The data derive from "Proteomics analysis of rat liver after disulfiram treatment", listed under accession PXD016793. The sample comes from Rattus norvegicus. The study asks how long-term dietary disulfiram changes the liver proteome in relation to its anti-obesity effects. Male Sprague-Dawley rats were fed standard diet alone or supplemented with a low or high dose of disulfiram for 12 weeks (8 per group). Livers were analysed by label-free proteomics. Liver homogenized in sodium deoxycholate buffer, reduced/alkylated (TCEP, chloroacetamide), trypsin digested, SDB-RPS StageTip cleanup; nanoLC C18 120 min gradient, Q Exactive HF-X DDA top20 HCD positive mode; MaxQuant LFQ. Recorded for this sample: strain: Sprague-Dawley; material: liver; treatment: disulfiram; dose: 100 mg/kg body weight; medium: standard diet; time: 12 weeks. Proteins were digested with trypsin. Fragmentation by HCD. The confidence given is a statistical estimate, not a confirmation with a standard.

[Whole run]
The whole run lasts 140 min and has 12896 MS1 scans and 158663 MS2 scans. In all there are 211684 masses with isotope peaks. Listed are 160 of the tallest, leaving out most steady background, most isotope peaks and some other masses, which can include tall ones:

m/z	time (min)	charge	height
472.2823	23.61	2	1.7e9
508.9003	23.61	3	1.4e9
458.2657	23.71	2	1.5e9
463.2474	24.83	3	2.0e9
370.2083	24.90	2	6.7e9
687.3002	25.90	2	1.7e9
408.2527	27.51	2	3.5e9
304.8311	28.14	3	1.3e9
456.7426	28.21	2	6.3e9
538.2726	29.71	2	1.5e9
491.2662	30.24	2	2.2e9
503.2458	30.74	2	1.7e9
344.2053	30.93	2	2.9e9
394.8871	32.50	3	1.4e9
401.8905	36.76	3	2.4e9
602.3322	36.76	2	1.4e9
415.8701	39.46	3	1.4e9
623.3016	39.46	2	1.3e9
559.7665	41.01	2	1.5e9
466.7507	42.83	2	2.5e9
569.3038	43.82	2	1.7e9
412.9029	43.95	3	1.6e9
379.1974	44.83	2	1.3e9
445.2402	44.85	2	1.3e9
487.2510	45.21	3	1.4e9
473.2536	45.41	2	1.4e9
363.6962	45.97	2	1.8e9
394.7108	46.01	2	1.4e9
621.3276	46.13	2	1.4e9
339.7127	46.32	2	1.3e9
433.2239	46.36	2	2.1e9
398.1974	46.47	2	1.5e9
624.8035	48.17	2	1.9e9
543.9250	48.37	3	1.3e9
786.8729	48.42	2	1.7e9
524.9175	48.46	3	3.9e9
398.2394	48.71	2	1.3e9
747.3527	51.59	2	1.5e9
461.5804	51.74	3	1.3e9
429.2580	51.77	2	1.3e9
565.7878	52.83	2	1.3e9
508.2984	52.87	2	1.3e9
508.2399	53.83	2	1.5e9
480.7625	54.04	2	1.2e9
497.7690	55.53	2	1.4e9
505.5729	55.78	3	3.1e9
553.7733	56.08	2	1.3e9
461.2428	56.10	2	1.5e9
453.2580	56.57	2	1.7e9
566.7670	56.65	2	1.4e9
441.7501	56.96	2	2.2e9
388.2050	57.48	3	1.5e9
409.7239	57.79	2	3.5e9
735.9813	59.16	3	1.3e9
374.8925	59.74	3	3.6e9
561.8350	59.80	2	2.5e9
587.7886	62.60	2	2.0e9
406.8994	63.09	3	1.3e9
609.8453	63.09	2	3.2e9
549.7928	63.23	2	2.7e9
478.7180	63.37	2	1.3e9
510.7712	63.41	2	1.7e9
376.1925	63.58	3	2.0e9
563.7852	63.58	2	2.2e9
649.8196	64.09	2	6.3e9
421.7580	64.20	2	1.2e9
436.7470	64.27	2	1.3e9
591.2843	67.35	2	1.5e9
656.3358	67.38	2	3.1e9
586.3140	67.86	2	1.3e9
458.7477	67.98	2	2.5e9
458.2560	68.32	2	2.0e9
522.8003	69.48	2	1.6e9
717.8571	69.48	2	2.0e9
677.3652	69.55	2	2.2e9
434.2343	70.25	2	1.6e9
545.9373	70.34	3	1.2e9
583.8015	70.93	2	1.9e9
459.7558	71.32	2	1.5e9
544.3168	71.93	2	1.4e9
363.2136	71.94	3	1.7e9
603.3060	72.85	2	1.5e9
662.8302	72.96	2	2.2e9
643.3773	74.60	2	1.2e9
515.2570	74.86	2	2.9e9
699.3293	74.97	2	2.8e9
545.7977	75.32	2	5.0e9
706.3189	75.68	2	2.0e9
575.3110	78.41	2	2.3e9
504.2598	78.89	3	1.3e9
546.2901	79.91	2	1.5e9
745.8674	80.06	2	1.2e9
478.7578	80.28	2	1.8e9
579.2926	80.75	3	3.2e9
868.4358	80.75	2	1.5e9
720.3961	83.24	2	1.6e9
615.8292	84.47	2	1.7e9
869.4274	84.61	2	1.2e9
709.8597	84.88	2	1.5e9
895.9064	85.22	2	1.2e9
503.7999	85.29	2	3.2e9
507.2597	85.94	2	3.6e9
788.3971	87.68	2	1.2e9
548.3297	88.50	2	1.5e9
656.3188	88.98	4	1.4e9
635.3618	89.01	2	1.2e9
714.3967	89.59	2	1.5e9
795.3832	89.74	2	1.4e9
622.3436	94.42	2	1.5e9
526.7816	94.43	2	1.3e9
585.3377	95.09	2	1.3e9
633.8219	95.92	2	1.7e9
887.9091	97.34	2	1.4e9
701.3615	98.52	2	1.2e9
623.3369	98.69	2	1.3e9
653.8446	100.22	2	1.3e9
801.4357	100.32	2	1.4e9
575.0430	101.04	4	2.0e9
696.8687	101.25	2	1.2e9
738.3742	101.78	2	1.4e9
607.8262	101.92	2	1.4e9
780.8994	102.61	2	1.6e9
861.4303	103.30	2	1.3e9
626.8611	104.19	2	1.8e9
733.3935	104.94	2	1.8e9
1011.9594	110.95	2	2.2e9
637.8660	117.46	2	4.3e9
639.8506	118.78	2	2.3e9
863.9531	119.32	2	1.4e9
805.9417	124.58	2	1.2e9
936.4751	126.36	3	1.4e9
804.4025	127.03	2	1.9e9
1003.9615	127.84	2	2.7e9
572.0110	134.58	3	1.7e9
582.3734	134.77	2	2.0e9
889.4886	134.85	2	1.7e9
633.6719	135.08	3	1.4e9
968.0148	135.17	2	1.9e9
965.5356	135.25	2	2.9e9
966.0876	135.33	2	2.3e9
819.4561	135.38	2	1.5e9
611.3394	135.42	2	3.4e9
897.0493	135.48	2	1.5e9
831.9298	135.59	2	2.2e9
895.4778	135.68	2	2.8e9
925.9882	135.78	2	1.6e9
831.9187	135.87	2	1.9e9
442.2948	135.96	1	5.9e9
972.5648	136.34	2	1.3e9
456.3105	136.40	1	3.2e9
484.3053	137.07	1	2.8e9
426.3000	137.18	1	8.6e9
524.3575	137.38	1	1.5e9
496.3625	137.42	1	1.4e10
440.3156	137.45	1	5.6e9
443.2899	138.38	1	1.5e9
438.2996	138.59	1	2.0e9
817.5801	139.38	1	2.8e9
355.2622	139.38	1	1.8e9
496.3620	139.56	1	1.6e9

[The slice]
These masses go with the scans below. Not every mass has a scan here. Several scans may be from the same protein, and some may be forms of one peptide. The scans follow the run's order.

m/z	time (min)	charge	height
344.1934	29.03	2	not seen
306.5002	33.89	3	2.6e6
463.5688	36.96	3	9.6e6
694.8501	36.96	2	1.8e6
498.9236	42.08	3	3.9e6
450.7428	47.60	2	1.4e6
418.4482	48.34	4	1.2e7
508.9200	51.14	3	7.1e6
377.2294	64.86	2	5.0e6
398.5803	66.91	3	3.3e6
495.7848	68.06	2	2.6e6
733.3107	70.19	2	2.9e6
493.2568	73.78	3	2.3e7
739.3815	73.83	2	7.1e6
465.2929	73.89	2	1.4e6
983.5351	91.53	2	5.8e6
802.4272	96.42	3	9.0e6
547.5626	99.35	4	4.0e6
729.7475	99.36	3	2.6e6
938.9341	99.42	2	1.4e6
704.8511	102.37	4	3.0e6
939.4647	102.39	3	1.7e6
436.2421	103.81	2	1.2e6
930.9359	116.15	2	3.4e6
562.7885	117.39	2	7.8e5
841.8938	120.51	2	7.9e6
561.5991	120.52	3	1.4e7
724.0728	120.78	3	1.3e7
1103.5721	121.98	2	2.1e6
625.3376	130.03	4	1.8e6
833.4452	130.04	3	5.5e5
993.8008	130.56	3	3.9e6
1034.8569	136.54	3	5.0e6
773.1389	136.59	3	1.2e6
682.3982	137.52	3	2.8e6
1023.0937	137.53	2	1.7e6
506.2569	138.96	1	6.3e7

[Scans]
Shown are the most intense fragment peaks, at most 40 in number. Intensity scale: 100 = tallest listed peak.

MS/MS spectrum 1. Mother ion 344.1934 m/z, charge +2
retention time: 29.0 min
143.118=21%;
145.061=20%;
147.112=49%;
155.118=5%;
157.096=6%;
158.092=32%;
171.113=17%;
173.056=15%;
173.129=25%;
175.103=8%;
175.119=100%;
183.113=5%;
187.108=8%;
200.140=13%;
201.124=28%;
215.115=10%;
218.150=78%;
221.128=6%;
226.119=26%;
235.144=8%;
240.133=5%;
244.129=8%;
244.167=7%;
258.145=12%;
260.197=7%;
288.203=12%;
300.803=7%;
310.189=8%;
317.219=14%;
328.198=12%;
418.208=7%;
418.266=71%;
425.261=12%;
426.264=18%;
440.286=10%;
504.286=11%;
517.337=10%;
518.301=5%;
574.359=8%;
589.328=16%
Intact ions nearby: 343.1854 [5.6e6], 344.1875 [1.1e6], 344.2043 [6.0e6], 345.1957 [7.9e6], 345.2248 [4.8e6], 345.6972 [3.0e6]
Marked peaks: nothing assigned
Peptide: no peptide assigned

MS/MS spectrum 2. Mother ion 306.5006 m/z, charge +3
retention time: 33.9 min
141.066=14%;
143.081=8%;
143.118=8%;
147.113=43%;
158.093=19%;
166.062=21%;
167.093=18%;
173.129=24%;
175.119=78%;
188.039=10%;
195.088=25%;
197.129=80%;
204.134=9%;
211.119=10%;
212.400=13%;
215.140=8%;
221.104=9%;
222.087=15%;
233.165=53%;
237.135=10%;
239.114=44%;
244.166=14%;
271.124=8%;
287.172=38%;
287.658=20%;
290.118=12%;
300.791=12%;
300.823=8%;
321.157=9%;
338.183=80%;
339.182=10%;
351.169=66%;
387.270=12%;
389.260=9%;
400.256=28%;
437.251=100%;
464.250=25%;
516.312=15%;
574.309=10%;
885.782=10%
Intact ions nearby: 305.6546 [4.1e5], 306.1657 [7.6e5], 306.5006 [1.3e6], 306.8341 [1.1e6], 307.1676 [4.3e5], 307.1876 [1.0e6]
Marked peaks: y1+ 175.119 | y2+ 338.183 | y3+ 437.251 | y4+ 574.309 | y4++ 287.658 | y1-NH3+ 158.093 | y2-NH3+ 321.157 | a2+ 215.140 | prec-NH3+++ 300.823
Peptide: ELTHVYR (0.98)
From: Oxysterol-binding protein (Osbp, D4A9D8)

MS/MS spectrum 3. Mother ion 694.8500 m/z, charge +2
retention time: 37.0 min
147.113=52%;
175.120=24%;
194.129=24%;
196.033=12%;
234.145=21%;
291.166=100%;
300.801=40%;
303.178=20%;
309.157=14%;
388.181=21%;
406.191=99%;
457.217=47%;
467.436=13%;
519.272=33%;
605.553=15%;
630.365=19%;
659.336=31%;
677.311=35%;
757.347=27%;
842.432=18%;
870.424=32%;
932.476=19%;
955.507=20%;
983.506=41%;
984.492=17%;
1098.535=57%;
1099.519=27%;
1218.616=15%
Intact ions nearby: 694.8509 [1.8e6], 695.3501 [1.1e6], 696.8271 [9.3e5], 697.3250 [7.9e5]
Marked peaks: y1+ 147.113 | y2+ 234.145 | y3+ 291.166 | y4+ 406.191 | y5+ 519.272 | y8+ 932.476 | b4+ 457.217 | b6+ 757.347 | b7+ 870.424 | b8+ 983.506 | b9+ 1098.535 | y4-H2O+ 388.181 | a7+ 842.432 | a8+ 955.507
Peptide: RQGDHYILN[+0.9840]GSK (0.99)
From: Isobutyryl-CoA dehydrogenase, mitochondrial (Acad8, A0A8I5ZQL5)

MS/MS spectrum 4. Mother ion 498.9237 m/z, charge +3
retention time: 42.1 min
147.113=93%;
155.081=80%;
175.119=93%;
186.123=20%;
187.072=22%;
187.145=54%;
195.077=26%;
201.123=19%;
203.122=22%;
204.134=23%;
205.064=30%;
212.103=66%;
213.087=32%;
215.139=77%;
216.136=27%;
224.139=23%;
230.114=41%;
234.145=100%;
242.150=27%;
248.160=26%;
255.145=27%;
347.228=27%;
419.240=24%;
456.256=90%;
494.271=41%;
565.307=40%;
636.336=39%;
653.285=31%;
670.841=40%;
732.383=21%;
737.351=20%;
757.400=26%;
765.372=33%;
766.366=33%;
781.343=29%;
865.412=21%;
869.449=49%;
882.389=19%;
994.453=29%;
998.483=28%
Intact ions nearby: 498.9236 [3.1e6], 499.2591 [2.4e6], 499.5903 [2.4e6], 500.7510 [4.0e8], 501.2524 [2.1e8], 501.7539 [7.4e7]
Marked peaks: y1+ 147.113 | y2+ 234.145 | y3+ 347.228 | y6+ 732.383 | y7+ 869.449 | y8+ 998.483 | y12++ 670.841 | b2+ 155.081 | b3+ 212.103 | y2-H2O+ 216.136 | internal GAT 230.114
Peptide: GPGATLEHQQEISK (0.99)
From: Serine/threonine-protein kinase MRCK beta (Cdc42bpb, Q7TT49)

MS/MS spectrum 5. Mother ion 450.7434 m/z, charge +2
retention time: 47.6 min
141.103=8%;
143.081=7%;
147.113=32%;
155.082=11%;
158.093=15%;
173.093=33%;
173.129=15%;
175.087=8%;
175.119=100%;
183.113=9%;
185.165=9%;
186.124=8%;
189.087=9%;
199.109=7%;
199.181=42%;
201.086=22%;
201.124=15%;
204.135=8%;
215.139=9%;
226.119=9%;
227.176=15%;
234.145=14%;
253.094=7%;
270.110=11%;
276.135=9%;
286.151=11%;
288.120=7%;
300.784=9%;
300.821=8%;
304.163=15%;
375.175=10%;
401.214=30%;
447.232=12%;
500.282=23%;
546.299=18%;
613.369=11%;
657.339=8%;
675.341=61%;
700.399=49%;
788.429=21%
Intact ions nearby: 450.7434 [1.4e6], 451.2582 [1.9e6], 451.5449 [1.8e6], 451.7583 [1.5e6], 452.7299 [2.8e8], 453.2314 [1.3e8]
Marked peaks: y1+ 175.119 | y2+ 304.163 | y3+ 401.214 | y4+ 500.282 | y5+ 613.369 | y6+ 700.399 | b2+ 201.086 | b3+ 288.120 | y1-NH3+ 158.093 | y2-H2O+ 286.151 | b3-H2O+ 270.110 | a2+ 173.093 | internal SI-CO 173.129 | internal SI-H2O 183.113 | internal SI 201.124
Peptide: AESIVPER (0.99)
From: Diphosphomevalonate decarboxylase (Mvd, Q62967)

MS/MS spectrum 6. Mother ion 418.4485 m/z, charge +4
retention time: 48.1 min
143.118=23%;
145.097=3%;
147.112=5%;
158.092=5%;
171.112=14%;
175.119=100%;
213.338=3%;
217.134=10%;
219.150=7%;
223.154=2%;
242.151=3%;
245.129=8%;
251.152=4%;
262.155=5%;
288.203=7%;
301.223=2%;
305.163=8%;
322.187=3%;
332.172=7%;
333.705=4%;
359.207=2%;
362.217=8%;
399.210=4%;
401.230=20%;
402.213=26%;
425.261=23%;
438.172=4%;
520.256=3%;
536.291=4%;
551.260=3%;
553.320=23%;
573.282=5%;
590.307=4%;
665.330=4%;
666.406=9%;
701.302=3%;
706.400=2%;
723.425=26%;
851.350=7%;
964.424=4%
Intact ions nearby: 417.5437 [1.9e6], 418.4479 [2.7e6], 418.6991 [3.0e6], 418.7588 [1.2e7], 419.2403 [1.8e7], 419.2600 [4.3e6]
Marked peaks: y1+ 175.119 | y3+ 399.210 | y6+ 851.350 | y7+ 964.424 | y11++ 701.302 | b2+ 171.112 | y1-NH3+ 158.092 | a2+ 143.118 | internal HI-CO 223.154 | internal HI 251.152 | internal DGQH 438.172
Peptide: VAVDGQHIC[+57.0215]EYSHR (0.90)
From: Galectin-5 (Lgals5, P47967)
Further peaks fit a co-eluting peptide: LGLQHLR (2+), giving y2+ 288.203 | y3+ 425.261 | y4+ 553.320 | y5+ 666.406 | y6+ 723.425

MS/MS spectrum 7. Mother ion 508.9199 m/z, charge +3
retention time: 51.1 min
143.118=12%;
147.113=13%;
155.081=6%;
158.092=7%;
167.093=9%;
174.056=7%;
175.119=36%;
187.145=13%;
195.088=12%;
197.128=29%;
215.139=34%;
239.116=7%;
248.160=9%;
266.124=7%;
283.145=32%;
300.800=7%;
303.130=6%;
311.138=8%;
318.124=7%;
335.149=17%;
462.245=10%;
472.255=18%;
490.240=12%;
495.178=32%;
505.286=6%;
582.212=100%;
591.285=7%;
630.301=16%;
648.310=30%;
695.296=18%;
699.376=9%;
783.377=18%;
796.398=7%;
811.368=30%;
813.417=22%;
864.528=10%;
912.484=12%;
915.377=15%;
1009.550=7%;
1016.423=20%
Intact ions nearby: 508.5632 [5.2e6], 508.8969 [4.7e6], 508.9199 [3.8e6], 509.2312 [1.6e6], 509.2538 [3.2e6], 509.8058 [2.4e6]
Marked peaks: y1+ 147.113 | y2+ 248.160 | y6+ 699.376 | y7+ 813.417 | y8+ 912.484 | b2+ 311.138 | y7-NH3+ 796.398 | b6-NH3+ 695.296 | a2+ 283.145 | internal SSQ 303.130
Peptide: FYSSQVNNISHTK (0.99)
From: Actin nucleation-promoting factor WASL (Wasl, O08816)
Further peaks fit a co-eluting peptide: ELAGHTGYLSC[+57.0215]C[+57.0215]R (3+), giving y1+ 175.119 | y2+ 335.149 | y3+ 495.178 | y4+ 582.212 | y7+ 915.377 | y8+ 1016.423

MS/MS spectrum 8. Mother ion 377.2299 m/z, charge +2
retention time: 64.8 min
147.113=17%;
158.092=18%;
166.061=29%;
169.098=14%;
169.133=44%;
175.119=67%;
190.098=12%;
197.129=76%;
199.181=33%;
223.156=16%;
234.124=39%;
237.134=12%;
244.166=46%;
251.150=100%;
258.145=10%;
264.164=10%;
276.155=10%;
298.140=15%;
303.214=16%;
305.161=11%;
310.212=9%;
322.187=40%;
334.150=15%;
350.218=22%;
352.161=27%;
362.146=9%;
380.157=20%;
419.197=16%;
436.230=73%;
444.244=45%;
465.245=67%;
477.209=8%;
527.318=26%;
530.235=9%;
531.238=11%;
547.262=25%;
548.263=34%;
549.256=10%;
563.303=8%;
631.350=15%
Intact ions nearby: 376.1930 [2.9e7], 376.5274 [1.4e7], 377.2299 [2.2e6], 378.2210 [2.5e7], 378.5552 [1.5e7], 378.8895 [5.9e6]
Marked peaks: nothing assigned
Peptide: not identified

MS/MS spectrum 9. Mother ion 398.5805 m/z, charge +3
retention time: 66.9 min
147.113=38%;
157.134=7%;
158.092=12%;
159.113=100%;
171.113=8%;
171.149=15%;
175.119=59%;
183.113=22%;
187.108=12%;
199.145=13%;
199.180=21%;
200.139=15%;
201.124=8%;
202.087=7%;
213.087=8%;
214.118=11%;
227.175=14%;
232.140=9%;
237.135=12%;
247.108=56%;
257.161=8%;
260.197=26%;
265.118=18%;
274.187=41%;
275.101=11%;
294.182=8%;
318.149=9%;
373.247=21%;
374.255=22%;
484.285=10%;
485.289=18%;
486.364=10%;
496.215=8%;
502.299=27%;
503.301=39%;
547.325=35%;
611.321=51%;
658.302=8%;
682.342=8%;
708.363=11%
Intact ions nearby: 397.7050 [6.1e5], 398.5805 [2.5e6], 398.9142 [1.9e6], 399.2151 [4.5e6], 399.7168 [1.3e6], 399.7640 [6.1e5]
Marked peaks: y1+ 147.113 | y2+ 260.197 | y4+ 486.364 | b2+ 237.135 | b6+ 708.363
Peptide: VHKDDLILLK (0.90)
From: Syntaxin-17 (Stx17, Q9Z158)

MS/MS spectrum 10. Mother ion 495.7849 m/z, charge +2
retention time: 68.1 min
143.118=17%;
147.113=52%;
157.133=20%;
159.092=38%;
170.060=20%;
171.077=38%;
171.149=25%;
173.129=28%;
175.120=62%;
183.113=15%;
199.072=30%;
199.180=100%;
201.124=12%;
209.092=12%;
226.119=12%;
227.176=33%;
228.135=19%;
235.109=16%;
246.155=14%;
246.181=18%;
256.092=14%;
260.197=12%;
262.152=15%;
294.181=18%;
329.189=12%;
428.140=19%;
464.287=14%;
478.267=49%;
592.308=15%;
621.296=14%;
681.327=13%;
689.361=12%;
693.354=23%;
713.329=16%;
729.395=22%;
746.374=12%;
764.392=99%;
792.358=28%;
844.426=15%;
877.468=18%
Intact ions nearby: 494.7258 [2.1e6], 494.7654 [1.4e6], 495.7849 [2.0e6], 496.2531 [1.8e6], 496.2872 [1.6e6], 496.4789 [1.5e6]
Marked peaks: nothing assigned
Peptide: unidentified

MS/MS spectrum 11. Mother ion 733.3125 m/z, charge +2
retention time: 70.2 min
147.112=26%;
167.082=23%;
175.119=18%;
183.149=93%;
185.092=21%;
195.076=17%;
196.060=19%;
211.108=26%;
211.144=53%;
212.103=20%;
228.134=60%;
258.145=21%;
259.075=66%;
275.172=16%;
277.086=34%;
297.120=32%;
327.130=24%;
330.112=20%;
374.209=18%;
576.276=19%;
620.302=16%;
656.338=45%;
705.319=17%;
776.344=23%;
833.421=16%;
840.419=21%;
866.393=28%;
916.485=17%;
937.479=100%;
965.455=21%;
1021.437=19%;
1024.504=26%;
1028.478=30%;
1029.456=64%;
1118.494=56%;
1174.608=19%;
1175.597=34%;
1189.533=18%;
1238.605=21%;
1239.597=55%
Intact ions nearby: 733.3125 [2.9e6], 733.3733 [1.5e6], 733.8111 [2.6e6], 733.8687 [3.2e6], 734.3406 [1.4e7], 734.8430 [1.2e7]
Marked peaks: y1+ 147.112 | y2+ 275.172 | y4+ 576.276 | y5+ 705.319 | y8+ 1021.437 | y9+ 1118.494 | y10+ 1189.533 | b2+ 277.086 | y2-NH3+ 258.145 | b2-H2O+ 259.075 | b3-H2O+ 330.112
Peptide: EM[+15.9949]APNMAEWDQK (0.90)
From: Isobutyryl-CoA dehydrogenase, mitochondrial (Acad8, A0A8I5ZQL5)

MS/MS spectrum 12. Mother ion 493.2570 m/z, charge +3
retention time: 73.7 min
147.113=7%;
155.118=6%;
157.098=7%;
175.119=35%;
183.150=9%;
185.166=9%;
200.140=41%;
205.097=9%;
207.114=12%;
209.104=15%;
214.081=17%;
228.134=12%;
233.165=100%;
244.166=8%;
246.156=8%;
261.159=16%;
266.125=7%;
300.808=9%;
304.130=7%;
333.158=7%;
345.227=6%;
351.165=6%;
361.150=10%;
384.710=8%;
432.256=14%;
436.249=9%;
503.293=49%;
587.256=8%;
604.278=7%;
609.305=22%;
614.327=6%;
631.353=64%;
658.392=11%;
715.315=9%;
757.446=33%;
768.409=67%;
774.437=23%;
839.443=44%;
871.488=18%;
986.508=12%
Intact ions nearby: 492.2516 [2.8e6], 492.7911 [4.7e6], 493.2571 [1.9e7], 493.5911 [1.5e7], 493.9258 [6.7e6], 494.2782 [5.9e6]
Marked peaks: y1+ 175.119 | y2+ 246.156 | y3+ 345.227 | y4+ 432.256 | y5+ 503.293 | y6+ 631.353 | y7+ 768.409 | y7++ 384.710 | y8+ 839.443 | y9+ 986.508 | y12++ 609.305 | b2+ 261.159 | y6-NH3+ 614.327 | a2+ 233.165 | internal FG 205.097 | internal AH 209.104 | internal HQ 266.125
Peptide: LFGSSFAHQASVAR (0.99)
From: Tripeptidyl-peptidase 1 (Tpp1, Q9EQV6)

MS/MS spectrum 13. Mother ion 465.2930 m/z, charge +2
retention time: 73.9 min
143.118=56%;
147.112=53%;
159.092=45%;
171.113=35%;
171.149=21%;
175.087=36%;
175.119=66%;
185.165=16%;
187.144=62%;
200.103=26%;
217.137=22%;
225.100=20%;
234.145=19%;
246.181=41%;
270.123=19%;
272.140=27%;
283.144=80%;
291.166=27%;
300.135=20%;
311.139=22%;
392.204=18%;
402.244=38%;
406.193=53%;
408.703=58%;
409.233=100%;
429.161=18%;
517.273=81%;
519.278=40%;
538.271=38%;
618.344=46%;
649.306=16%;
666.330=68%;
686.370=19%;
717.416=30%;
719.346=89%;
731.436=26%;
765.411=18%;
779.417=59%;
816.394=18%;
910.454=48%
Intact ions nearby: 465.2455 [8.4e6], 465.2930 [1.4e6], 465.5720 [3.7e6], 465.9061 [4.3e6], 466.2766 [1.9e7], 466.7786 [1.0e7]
Marked peaks: y1+ 175.119 | y7+ 731.436 | a2+ 171.149
Peptide: VVVAVSSLR (0.90)
From: Protein mono-ADP-ribosyltransferase PARP12 (Parp12, A6IET7)
Further peaks fit a co-eluting peptide: VAQWMIQEPHR (3+), giving b2+ 171.113 | y3+ 409.233 | y4+ 538.271 | y5+ 666.330 | y6+ 779.417 | y7+ 910.454

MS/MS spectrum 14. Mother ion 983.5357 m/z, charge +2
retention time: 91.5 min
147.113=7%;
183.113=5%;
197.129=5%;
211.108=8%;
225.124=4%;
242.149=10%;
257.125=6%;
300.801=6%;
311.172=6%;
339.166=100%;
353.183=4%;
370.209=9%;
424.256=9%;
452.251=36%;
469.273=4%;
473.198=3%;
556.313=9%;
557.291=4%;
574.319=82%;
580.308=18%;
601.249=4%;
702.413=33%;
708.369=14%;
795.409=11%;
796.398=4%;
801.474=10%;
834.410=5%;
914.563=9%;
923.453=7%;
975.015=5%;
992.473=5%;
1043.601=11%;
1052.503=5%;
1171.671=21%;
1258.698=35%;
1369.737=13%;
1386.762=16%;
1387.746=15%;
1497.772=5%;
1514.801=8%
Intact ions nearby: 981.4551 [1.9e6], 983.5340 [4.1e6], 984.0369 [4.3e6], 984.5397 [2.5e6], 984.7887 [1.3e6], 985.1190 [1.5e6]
Marked peaks: y1+ 147.113 | y6+ 574.319 | y7+ 702.413 | y8+ 801.474 | y9+ 914.563 | y10+ 1043.601 | y12+ 1171.671 | y13+ 1258.698 | y14+ 1386.762 | y15+ 1514.801 | b2+ 211.108 | b3+ 339.166 | b4+ 452.251 | b5+ 580.308 | b6+ 708.369 | b7+ 795.409 | b9+ 923.453 | b10+ 1052.503 | y6-H2O+ 556.313 | y6-NH3+ 557.291 | y14-NH3+ 1369.737 | y15-NH3+ 1497.772 | b8-H2O+ 834.410 | a2+ 183.113 | a3+ 311.172 | a4+ 424.256 | prec-NH3++ 975.015 | internal QL 242.149 | internal QQ 257.125 | internal QLQ 370.209 | internal VQLQ 469.273
Peptide: [-17.0265]-QVQLQQSGAELVKPGSSVK (0.99)
From: LOC367586 protein (LOC367586, Q5BJZ2)

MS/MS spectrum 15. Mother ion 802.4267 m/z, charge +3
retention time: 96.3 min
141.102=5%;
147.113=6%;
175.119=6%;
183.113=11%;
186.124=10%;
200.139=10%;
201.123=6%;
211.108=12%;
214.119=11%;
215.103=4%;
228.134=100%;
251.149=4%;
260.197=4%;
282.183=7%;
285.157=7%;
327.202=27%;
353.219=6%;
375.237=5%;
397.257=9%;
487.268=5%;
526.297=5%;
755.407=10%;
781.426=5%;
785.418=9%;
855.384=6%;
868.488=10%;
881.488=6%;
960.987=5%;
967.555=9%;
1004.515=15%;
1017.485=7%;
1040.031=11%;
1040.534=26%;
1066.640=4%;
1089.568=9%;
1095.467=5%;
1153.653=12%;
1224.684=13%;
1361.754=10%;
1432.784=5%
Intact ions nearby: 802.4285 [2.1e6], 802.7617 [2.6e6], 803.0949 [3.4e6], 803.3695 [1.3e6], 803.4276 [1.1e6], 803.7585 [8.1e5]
Marked peaks: y1+ 147.113 | y2+ 260.197 | y3+ 397.257 | y4+ 526.297 | y6+ 755.407 | y7+ 868.488 | y8+ 967.555 | y10+ 1153.653 | y11+ 1224.684 | y12+ 1361.754 | y13+ 1432.784 | y18++ 960.987 | y19++ 1004.515 | y20++ 1040.031 | y21++ 1089.568 | b2+ 228.134 | b3+ 327.202 | b2-NH3+ 211.108 | a2+ 200.139 | internal SL-H2O 183.113 | internal NV-CO 186.124 | internal SL 201.123 | internal NV 214.119 | internal HL 251.149 | internal NVA 285.157 | y20++ isotope 1040.534
Peptide: INVASC[+57.0215]SLGAAHASVVLTQEHLK (0.99)
From: Isobutyryl-CoA dehydrogenase, mitochondrial (Acad8, A0A8I5ZQL5)

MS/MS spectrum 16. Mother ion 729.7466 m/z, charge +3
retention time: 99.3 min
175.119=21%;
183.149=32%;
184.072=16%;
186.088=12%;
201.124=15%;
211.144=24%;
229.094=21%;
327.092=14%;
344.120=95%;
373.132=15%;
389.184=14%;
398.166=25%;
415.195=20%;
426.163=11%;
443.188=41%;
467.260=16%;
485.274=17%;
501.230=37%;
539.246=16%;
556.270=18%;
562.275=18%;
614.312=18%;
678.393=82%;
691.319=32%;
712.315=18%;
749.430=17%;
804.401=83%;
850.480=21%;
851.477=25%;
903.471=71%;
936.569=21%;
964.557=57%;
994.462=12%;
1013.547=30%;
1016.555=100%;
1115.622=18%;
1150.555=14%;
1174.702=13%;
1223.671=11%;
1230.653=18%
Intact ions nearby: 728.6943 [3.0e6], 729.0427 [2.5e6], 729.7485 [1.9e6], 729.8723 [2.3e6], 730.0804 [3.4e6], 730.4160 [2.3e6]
Marked peaks: y6+ 678.393 | y7+ 749.430 | y8+ 850.480 | y9+ 1013.547 | y11+ 1223.671 | b7+ 851.477 | b8+ 964.557 | b10+ 1174.702 | y4-NH3+ 467.260 | a8+ 936.569
Peptide: QLVRPEQLPIYTAPPLHSK (0.90)
From: MICOS complex subunit (Apool, A6IV95)

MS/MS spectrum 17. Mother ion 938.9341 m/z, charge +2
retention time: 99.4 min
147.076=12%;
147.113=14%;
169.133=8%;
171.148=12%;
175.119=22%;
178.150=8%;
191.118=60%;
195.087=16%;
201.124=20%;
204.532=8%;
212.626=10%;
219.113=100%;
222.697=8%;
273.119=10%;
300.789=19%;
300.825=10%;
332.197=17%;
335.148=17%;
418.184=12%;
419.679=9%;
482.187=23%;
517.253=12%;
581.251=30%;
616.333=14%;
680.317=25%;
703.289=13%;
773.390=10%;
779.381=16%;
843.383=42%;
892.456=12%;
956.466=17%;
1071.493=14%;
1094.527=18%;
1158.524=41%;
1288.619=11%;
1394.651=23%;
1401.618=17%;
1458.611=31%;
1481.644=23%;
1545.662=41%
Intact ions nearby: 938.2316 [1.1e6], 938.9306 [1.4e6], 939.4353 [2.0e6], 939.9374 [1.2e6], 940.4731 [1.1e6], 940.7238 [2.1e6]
Marked peaks: y1+ 175.119 | y2+ 335.148 | y3+ 482.187 | y4+ 581.251 | y5+ 680.317 | y6+ 843.383 | y7+ 956.466 | y8+ 1071.493 | y9+ 1158.524 | y12+ 1401.618 | y14+ 1545.662 | b2+ 219.113 | b3+ 332.197 | y3-CH4SO+ 418.184 | y4-CH4SO+ 517.253 | y6-CH4SO+ 779.381 | y9-CH4SO+ 1094.527 | a2+ 191.118 | internal IS 201.124
Peptide: AFISGGGESDIYVVM[+15.9949]C[+57.0215]R (0.99)
From: Isobutyryl-CoA dehydrogenase, mitochondrial (Acad8, A0A8I5ZQL5)

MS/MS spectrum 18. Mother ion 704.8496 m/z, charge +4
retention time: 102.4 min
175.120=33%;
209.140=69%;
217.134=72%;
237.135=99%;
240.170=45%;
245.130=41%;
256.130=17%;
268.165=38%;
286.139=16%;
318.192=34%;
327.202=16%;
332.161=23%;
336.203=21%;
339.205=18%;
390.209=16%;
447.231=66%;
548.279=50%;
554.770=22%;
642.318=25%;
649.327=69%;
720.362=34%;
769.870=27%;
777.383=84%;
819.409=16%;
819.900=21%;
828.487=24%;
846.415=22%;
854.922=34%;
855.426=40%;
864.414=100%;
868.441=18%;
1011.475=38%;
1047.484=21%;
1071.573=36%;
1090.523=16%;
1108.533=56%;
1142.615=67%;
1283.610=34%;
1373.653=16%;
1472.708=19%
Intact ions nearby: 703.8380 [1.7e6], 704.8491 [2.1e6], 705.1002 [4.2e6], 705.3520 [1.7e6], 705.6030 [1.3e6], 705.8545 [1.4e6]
Marked peaks: y1+ 175.120 | y4+ 390.209 | y5+ 447.231 | y6+ 548.279 | y7+ 649.327 | y8+ 720.362 | y9+ 777.383 | y10+ 864.414 | y11+ 1011.475 | y12+ 1108.533 | y12++ 554.770 | b2+ 237.135 | b3+ 336.203 | b11+ 1283.610 | b11++ 642.318 | b14++ 769.870 | b15++ 819.409 | b16++ 854.922 | y10-H2O+ 846.415 | y12-H2O+ 1090.523 | b3-H2O+ 318.192 | a2+ 209.140 | internal FP-CO 217.134 | internal FP 245.130 | internal PTG 256.130 | internal VAP 268.165 | internal PFS 332.161 | b16++ isotope 855.426
Peptide: HVVFTAETHNFPTGVAPFSGATTGTGGR (0.99)
From: Phosphoribosylformylglycinamidine synthase (Pfas, D4AB17)

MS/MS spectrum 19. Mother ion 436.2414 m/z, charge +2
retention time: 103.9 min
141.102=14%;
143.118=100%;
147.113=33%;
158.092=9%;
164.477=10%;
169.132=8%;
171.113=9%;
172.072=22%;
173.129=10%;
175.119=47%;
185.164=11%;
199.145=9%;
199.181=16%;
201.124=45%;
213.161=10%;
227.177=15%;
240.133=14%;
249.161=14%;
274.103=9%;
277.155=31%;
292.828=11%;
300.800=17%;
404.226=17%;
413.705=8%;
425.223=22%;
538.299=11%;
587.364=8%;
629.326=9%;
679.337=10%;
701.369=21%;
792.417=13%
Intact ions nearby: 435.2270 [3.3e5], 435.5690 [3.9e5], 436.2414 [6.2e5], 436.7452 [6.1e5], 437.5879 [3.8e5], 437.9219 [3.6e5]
Marked peaks: y1+ 147.113 | y3+ 425.223 | y4+ 538.299 | y5+ 701.369 | b2+ 171.113 | a2+ 143.118
Peptide: GIYLFMK (0.60); or something else (0.40)
From: MICOS complex subunit (Apool, A6IV95), if the peptide is right

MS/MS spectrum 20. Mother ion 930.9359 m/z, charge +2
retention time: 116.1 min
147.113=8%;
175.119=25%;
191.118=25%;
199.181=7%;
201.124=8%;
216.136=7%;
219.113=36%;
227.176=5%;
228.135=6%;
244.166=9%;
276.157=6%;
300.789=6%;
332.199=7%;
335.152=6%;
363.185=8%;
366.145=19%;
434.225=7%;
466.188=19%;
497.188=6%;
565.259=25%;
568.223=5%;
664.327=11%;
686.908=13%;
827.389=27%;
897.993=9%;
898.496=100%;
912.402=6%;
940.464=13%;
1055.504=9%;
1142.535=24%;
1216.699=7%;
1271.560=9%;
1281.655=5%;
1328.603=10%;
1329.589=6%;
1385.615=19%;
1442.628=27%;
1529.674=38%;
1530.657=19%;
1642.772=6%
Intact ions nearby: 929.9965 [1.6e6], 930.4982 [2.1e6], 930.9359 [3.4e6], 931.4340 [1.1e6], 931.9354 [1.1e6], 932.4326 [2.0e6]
Compared with scan 17, this peptide measures about 16.00 Da lighter. The peaks in common include that scan's b2+, b3+, y1+ and y2+. Moved by the same mass: that scan's y3+ to 466.188, y4+ to 565.259, y5+ to 664.327, y6+ to 827.389, y7+ to 940.464.
Marked peaks: y1+ 175.119 | y2+ 335.152 | y3+ 466.188 | y4+ 565.259 | y5+ 664.327 | y6+ 827.389 | y7+ 940.464 | y8+ 1055.504 | y9+ 1142.535 | y10+ 1271.560 | y11+ 1328.603 | y12+ 1385.615 | y13+ 1442.628 | y14+ 1529.674 | y15+ 1642.772 | b2+ 219.113 | b3+ 332.199 | a2+ 191.118 | internal IS 201.124
Peptide: AFISGGGESDIYVVMC[+57.0215]R (0.99)
From: Isobutyryl-CoA dehydrogenase, mitochondrial (Acad8, A0A8I5ZQL5)

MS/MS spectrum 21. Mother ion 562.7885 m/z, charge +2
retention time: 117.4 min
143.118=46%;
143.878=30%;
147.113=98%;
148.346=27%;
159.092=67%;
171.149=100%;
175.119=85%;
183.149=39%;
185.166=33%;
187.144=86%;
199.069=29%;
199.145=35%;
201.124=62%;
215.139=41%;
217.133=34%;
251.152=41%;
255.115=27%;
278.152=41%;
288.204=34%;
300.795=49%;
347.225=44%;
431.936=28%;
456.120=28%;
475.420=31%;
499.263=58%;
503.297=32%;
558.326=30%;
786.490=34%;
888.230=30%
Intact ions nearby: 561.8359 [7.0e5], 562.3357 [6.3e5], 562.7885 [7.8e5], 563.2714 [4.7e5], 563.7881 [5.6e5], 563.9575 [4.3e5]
Marked peaks: nothing assigned
Peptide: unassigned

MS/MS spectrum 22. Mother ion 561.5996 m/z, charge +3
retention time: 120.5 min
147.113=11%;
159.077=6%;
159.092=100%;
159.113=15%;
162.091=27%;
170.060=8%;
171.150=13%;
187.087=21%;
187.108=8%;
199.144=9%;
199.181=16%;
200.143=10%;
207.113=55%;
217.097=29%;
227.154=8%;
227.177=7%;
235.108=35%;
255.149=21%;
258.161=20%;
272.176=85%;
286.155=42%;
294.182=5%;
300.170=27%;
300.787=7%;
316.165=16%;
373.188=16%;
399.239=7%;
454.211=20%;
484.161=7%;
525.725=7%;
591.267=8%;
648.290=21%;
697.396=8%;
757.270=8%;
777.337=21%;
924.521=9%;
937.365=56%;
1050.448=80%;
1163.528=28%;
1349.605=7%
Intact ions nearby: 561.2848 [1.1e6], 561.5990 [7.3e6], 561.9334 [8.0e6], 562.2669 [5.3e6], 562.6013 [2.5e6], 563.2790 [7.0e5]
Marked peaks: y1+ 147.113 | y2+ 294.182 | y3+ 454.211 | y4+ 591.267 | y5+ 648.290 | y6+ 777.337 | y7+ 937.365 | y8+ 1050.448 | y8++ 525.725 | y9+ 1163.528 | y10+ 1349.605 | b2+ 235.108 | b2-H2O+ 217.097 | b3-H2O+ 316.165 | a2+ 207.113 | internal SV-CO 159.113 | internal SV 187.108 | internal IL-CO 199.181 | internal IL 227.177 | internal VW-CO 258.161 | internal WI-CO 272.176 | internal VW 286.155 | internal WI 300.170 | internal SVW 373.188 | internal VWI 399.239 | internal C[+57.0215]EGH 484.161 | W immonium 159.092
Peptide: FSVWILC[+57.0215]EGHC[+57.0215]FK (0.99)
From: Galectin-5 (Lgals5, P47967) (or a close relative)

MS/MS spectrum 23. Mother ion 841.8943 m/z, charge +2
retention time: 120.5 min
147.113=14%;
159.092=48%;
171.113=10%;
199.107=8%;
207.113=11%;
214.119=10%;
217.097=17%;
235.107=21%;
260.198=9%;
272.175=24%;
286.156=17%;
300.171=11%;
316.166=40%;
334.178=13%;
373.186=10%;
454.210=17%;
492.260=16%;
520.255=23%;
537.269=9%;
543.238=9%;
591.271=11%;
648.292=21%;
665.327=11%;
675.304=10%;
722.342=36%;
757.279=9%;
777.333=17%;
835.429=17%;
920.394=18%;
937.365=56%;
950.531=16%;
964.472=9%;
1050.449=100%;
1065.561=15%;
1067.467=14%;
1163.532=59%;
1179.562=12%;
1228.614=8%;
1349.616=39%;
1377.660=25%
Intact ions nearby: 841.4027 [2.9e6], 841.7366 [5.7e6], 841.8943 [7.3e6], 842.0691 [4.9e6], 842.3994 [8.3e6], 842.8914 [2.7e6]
Same neutral mass as scan 22, at another charge and at about the same time. Shared peaks include scan 22's y3+, y4+, y5+, y6+, y7+, y8+, y9+ and y10+.
Marked peaks: y1+ 147.113 | y3+ 454.210 | y4+ 591.271 | y5+ 648.292 | y6+ 777.333 | y7+ 937.365 | y8+ 1050.449 | y9+ 1163.532 | y10+ 1349.616 | y10++ 675.304 | b2+ 235.107 | b3+ 334.178 | b4+ 520.255 | b2-H2O+ 217.097 | b3-H2O+ 316.166 | a2+ 207.113 | a4+ 492.260 | internal WI-CO 272.175 | internal VW 286.156 | internal WI 300.171 | internal SVW 373.186 | W immonium 159.092
Peptide: FSVWILC[+57.0215]EGHC[+57.0215]FK (0.99)
From: Galectin-5 (Lgals5, P47967) (or a close relative)

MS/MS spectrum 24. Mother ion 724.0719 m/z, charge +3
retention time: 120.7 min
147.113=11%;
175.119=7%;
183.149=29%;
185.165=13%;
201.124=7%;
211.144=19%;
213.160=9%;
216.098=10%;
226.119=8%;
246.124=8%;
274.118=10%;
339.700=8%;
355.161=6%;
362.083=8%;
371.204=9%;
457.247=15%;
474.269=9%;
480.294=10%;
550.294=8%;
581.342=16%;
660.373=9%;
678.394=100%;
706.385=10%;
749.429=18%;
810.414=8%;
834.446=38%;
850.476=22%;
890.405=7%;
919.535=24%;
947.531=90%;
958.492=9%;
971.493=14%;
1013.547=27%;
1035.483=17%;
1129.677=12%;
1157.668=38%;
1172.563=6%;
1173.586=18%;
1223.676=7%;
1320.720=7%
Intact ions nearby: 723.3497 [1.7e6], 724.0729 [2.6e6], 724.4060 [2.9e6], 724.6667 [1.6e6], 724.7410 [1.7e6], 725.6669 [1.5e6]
Against scan 16, this peptide measures about 17.02 Da lighter. Shared peaks include scan 16's y6+, y7+, y8+, y9+ and y11+. Moved by the same mass: scan 16's b7+ to 834.446, b8+ to 947.531, b10+ to 1157.668.
Marked peaks: y1+ 147.113 | y3+ 371.204 | y5+ 581.342 | y6+ 678.394 | y6++ 339.700 | y7+ 749.429 | y8+ 850.476 | y9+ 1013.547 | y11+ 1223.676 | b4+ 480.294 | b6+ 706.385 | b7+ 834.446 | b8+ 947.531 | b8++ 474.269 | b10+ 1157.668 | b11+ 1320.720 | a8+ 919.535 | a10+ 1129.677 | internal LP-CO 183.149 | internal LV-CO 185.165 | internal LP 211.144 | internal LV 213.160 | internal PEQ 355.161
Peptide: [-17.0265]-QLVRPEQLPIYTAPPLHSK (0.99)
From: MICOS complex subunit (Apool, A6IV95)

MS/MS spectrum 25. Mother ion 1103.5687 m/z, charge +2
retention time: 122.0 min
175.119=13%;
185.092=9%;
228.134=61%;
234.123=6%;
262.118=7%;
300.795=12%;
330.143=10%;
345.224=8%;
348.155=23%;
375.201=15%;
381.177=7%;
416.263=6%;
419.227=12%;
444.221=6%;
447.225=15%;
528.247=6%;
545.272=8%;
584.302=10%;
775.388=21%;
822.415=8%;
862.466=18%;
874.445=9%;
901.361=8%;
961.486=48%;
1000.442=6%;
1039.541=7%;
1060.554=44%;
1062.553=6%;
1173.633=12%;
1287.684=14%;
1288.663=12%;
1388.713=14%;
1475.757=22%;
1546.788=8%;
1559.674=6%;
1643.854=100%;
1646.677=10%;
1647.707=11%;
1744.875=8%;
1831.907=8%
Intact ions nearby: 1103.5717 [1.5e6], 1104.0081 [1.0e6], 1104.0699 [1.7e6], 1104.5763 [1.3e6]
Marked peaks: y1+ 175.119 | y3+ 345.224 | y4+ 416.263 | y7+ 775.388 | y8+ 874.445 | y9+ 961.486 | y10+ 1060.554 | y11+ 1173.633 | y12+ 1287.684 | y13+ 1388.713 | y14+ 1475.757 | y15+ 1546.788 | y16+ 1643.854 | y16++ 822.415 | y17+ 1744.875 | y18+ 1831.907 | b2+ 228.134 | b3+ 375.201 | b4-H2O+ 444.221 | b5-H2O+ 545.272 | internal NF-CO 234.123 | internal NF 262.118 | internal PASTNI 584.302
Peptide: LNFSTPASTNIVSVC[+57.0215]QAAGLR (0.99)
From: Phosphoribosylformylglycinamidine synthase (Pfas, D4AB17)

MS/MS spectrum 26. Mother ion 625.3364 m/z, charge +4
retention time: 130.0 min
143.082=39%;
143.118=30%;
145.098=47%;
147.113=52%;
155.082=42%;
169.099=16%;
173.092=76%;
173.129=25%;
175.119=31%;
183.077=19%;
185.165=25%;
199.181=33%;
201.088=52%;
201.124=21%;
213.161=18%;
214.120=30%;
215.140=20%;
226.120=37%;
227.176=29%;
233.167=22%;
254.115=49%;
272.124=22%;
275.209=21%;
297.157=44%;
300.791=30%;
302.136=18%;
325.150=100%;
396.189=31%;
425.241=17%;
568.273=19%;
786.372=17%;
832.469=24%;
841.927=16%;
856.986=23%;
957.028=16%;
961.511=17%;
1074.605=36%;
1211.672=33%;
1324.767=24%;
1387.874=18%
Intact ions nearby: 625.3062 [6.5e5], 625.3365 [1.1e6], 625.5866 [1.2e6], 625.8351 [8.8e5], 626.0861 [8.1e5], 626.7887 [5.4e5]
Marked peaks: y1+ 147.113 | y2+ 275.209 | y7+ 832.469 | y8+ 961.511 | y9+ 1074.605 | y10+ 1211.672 | y11+ 1324.767 | y14++ 856.986 | y16++ 957.028 | b2+ 201.088 | b3+ 272.124 | b9+ 786.372 | b2-H2O+ 183.077 | b3-H2O+ 254.115 | b4-H2O+ 325.150 | b5-H2O+ 396.189 | b7-H2O+ 568.273 | a2+ 173.092 | internal AA 143.082 | internal AAA 214.120 | internal TAE 302.136
Peptide: EAAAAATAEFLQLHLESVEELKK (0.99)
From: Syntaxin-17 (Stx17, Q9Z158)

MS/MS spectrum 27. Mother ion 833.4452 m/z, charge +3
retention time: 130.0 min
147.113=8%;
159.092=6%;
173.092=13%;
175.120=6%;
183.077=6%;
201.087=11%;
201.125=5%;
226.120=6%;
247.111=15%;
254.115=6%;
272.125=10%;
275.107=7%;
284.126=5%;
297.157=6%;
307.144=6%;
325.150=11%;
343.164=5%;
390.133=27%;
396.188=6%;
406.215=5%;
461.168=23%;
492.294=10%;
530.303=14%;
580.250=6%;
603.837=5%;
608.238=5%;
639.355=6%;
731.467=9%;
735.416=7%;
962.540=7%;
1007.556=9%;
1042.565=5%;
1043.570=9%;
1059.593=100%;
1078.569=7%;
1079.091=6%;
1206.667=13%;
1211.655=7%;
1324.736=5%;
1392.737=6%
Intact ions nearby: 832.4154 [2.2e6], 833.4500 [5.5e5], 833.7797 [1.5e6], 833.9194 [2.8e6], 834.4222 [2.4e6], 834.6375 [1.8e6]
Same neutral mass as scan 26, in a different charge state and at about the same time. Shared peaks include scan 26's b2+, b3+, y1+ and y10+.
Marked peaks: y1+ 147.113 | y10+ 1211.655 | y11+ 1324.736 | y17++ 1007.556 | y19++ 1078.569 | b2+ 201.087 | b3+ 272.125 | b4+ 343.164 | b2-H2O+ 183.077 | b3-H2O+ 254.115 | b4-H2O+ 325.150 | b5-H2O+ 396.188 | a2+ 173.092 | internal LQLH 492.294
Peptide: EAAAAATAEFLQLHLESVEELKK (0.90)
From: Syntaxin-17 (Stx17, Q9Z158)

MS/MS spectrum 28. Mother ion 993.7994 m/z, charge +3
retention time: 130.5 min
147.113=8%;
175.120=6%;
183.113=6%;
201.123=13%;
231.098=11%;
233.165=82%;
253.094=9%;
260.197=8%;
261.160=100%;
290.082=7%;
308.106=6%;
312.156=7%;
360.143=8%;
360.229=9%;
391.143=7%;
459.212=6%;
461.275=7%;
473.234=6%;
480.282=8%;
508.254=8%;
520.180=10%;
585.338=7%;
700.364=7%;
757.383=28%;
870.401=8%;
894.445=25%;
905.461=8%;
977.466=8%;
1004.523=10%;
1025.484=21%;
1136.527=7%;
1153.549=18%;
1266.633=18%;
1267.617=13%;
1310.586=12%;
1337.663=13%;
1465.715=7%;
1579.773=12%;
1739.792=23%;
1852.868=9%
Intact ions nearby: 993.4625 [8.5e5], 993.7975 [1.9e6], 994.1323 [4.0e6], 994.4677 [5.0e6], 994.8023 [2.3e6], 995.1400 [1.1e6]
Marked peaks: y1+ 147.113 | y2+ 260.197 | y4+ 480.282 | y6+ 700.364 | y7+ 757.383 | y8+ 894.445 | y9+ 1025.484 | y10+ 1153.549 | y11+ 1266.633 | y12+ 1337.663 | y13+ 1465.715 | y14+ 1579.773 | y15+ 1739.792 | y15++ 870.401 | y16+ 1852.868 | y17++ 977.466 | y22++ 1310.586 | b2+ 261.160 | b3+ 360.229 | b4+ 461.275 | y10-NH3+ 1136.527 | a2+ 233.165 | internal VT-H2O 183.113 | internal VT 201.123 | internal TE 231.098 | internal EC[+57.0215] 290.082 | internal C[+57.0215]F 308.106
Peptide: LFVTEEC[+57.0215]FTIC[+57.0215]NQALQMHGGYGYLK (0.99)
From: Isobutyryl-CoA dehydrogenase, mitochondrial (Acad8, A0A8I5ZQL5)

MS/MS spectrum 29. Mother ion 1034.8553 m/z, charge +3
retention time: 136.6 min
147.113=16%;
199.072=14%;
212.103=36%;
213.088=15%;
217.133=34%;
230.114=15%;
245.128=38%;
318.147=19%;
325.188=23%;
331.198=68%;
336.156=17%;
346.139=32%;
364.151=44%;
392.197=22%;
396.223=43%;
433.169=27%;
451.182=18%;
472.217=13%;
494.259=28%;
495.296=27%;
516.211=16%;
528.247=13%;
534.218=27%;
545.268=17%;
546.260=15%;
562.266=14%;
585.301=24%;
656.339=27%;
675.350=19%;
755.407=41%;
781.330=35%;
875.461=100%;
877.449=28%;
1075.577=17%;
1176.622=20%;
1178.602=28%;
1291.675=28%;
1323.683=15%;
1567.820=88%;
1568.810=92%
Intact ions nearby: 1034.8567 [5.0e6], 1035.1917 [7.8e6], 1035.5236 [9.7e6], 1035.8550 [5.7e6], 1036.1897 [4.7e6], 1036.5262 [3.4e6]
Marked peaks: y1+ 147.113 | y3+ 331.198 | y4+ 494.259 | y8+ 875.461 | y10+ 1075.577 | y11+ 1176.622 | y12+ 1323.683 | y14+ 1567.820 | b3+ 364.151 | b4+ 451.182 | b7+ 781.330 | b2-H2O+ 199.072 | b3-H2O+ 346.139 | b4-H2O+ 433.169 | b5-H2O+ 534.218 | a3+ 336.156 | internal PN 212.103 | internal PF-CO 217.133 | internal TQ 230.114 | internal PF 245.128 | internal PNL 325.188 | internal PFF 392.197 | internal PNLA 396.223 | internal PYPN 472.217 | internal PNGLY 545.268 | internal PYPNL 585.301 | internal PYPNLA 656.339 | y14+ isotope 1568.810
Peptide: [+42.0106]-SSFSTQTPYPNLAVPFFTSIPNGLYPSK (0.90)
From: Galectin-5 (Lgals5, P47967)

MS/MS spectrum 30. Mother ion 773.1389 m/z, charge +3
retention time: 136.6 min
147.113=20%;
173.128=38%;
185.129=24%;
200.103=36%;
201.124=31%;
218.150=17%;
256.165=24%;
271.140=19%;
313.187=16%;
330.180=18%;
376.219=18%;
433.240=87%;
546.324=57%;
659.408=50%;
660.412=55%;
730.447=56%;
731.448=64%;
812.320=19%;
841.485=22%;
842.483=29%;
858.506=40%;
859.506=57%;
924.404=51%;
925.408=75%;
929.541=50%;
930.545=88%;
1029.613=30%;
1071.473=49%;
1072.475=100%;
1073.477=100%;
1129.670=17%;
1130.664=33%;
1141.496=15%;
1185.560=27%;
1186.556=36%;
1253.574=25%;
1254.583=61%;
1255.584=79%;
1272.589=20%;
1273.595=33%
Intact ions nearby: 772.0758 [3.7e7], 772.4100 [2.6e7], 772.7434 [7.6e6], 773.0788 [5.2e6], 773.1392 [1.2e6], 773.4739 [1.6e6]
Marked peaks: y1+ 147.113 | y11+ 1029.613 | b2+ 185.129 | b3+ 256.165
Peptide: LAALPVAGAVIGGVVGGPIGLLAGFK (0.60); or something else (0.40)
From: Syntaxin-17 (Stx17, Q9Z158), if the peptide is right
Further peaks fit a co-eluting peptide: DGADIHSDLFISIAQAILGGTAK (3+), giving y2+ 218.150 | y4+ 376.219 | y5+ 433.240 | y6+ 546.324 | y7+ 659.408 | y8+ 730.447 | y9+ 858.506 | b9+ 924.404 | y10+ 929.541 | b10+ 1071.473

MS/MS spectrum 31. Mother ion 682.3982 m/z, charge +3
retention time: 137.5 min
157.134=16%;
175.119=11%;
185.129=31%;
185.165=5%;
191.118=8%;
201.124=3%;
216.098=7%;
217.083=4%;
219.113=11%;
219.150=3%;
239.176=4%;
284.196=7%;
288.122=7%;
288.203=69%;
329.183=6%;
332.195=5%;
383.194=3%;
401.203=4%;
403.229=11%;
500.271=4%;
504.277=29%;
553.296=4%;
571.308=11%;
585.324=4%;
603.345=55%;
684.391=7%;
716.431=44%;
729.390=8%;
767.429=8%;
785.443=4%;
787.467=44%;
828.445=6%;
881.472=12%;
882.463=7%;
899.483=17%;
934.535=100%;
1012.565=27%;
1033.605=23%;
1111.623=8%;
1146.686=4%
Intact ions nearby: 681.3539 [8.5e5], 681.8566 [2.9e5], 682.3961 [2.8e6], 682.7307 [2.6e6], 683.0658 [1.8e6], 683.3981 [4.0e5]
Marked peaks: y1+ 175.119 | y2+ 288.203 | y3+ 403.229 | y4+ 504.277 | y5+ 603.345 | y6+ 716.431 | y7+ 787.467 | y8+ 934.535 | y9+ 1033.605 | y10+ 1146.686 | b2+ 185.129 | b3+ 284.196 | b5+ 500.271 | b6+ 571.308 | b7+ 684.391 | b8+ 785.443 | b9+ 899.483 | b10+ 1012.565 | b6-H2O+ 553.296 | b8-H2O+ 767.429 | b9-H2O+ 881.472 | b9-NH3+ 882.463 | a2+ 157.134 | internal FA-CO 191.118 | internal VT 201.124 | internal TN 216.098 | internal SE 217.083 | internal FA 219.113 | internal LTN 329.183 | internal FAL 332.195 | internal SEAL 401.203
Peptide: LAVSEALTNLVFALVTDLR (0.90)
From: Phosphoribosylformylglycinamidine synthase (Pfas, D4AB17)

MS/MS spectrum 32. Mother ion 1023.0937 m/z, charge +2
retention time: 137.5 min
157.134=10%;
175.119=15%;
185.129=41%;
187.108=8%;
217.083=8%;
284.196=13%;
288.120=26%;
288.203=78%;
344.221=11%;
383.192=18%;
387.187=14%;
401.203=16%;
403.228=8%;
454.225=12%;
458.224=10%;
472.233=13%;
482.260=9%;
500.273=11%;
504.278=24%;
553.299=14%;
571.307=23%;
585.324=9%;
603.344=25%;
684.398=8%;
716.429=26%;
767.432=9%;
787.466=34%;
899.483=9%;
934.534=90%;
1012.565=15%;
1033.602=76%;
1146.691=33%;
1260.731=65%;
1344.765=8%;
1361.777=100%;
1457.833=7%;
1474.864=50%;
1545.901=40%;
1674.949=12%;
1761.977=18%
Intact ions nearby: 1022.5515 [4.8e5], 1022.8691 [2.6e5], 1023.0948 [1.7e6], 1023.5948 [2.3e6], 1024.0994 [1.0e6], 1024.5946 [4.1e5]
The same neutral mass as scan 31, at another charge and at about the same time. Recurring here: that scan's y3+, y4+, y5+, y6+, y7+, y8+, y9+ and y10+.
Marked peaks: y1+ 175.119 | y2+ 288.203 | y3+ 403.228 | y4+ 504.278 | y5+ 603.344 | y6+ 716.429 | y7+ 787.466 | y8+ 934.534 | y9+ 1033.602 | y10+ 1146.691 | y11+ 1260.731 | y12+ 1361.777 | y13+ 1474.864 | y14+ 1545.901 | y15+ 1674.949 | y16+ 1761.977 | b2+ 185.129 | b3+ 284.196 | b5+ 500.273 | b6+ 571.307 | b7+ 684.398 | b9+ 899.483 | b10+ 1012.565 | y12-NH3+ 1344.765 | y13-NH3+ 1457.833 | b5-H2O+ 482.260 | b6-H2O+ 553.299 | b8-H2O+ 767.432 | a2+ 157.134 | internal VS 187.108 | internal SE 217.083 | internal SEA 288.120 | internal AVSE 387.187 | internal SEAL 401.203
Peptide: LAVSEALTNLVFALVTDLR (0.90)
From: Phosphoribosylformylglycinamidine synthase (Pfas, D4AB17)

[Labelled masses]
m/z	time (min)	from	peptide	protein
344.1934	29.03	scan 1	unknown	-
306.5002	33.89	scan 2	ELTHVYR	Osbp
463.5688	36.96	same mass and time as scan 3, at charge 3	RQGDHYILN[+0.9840]GSK	Acad8
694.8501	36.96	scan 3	RQGDHYILN[+0.9840]GSK	Acad8
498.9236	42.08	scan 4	GPGATLEHQQEISK	Cdc42bpb
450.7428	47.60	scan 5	AESIVPER	Mvd
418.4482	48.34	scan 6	VAVDGQHIC[+57.0215]EYSHR	Lgals5
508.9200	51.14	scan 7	FYSSQVNNISHTK	Wasl
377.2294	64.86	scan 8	unknown	-
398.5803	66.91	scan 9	VHKDDLILLK	Stx17
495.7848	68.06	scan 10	unknown	-
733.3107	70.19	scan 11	EM[+15.9949]APNMAEWDQK	Acad8
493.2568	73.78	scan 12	LFGSSFAHQASVAR	Tpp1
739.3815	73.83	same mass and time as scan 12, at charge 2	LFGSSFAHQASVAR	Tpp1
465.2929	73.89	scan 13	VVVAVSSLR	Parp12
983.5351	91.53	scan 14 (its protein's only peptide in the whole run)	[-17.0265]-QVQLQQSGAELVKPGSSVK	LOC367586 protein (Q5BJZ2) (rests on one peptide)
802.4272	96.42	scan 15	INVASC[+57.0215]SLGAAHASVVLTQEHLK	Acad8
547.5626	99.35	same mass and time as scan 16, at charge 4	QLVRPEQLPIYTAPPLHSK	Apool
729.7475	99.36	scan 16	QLVRPEQLPIYTAPPLHSK	Apool
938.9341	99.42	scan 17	AFISGGGESDIYVVM[+15.9949]C[+57.0215]R	Acad8
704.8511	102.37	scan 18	HVVFTAETHNFPTGVAPFSGATTGTGGR	Pfas
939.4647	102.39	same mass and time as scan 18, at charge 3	HVVFTAETHNFPTGVAPFSGATTGTGGR	Pfas
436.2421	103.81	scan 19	GIYLFMK (uncertain)	Apool, if the peptide is right
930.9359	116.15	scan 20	AFISGGGESDIYVVMC[+57.0215]R	Acad8
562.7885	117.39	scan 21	unknown	-
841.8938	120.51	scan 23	FSVWILC[+57.0215]EGHC[+57.0215]FK	Lgals5 (or a close relative)
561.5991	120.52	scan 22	FSVWILC[+57.0215]EGHC[+57.0215]FK	Lgals5 (or a close relative)
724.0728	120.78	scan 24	[-17.0265]-QLVRPEQLPIYTAPPLHSK	Apool
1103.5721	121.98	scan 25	LNFSTPASTNIVSVC[+57.0215]QAAGLR	Pfas
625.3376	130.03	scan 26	EAAAAATAEFLQLHLESVEELKK	Stx17
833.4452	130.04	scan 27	EAAAAATAEFLQLHLESVEELKK	Stx17
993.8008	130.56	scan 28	LFVTEEC[+57.0215]FTIC[+57.0215]NQALQMHGGYGYLK	Acad8
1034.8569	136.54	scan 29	[+42.0106]-SSFSTQTPYPNLAVPFFTSIPNGLYPSK	Lgals5
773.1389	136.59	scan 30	LAALPVAGAVIGGVVGGPIGLLAGFK (uncertain)	Stx17, if the peptide is right
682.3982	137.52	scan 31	LAVSEALTNLVFALVTDLR	Pfas
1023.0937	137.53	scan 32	LAVSEALTNLVFALVTDLR	Pfas
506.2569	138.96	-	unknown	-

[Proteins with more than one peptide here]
- Scans 3, 11, 15, 17, 20 and 28: 5 peptides of Isobutyryl-CoA dehydrogenase, mitochondrial (Acad8, A0A8I5ZQL5). These scans cover residues 57-68, 176-204, 276-298 and 354-378 of its 413 residues.
- Scans 6, 22, 23 and 29: 3 peptides of Galectin-5 (Lgals5, P47967). These scans cover residues 2-29 and 96-122 of its 145 residues. 1 of the peptides could also come from a close relative.
- Scans 9, 26 and 27: 2 peptides of Syntaxin-17 (Stx17, Q9Z158). These scans cover residues 79-88 and 96-118 of its 301 residues. Scan 30 may belong here too.
- Scans 18, 25, 31 and 32: 3 peptides of Phosphoribosylformylglycinamidine synthase (Pfas, D4AB17). These scans cover residues 94-114, 303-330 and 741-759 of its 1337 residues.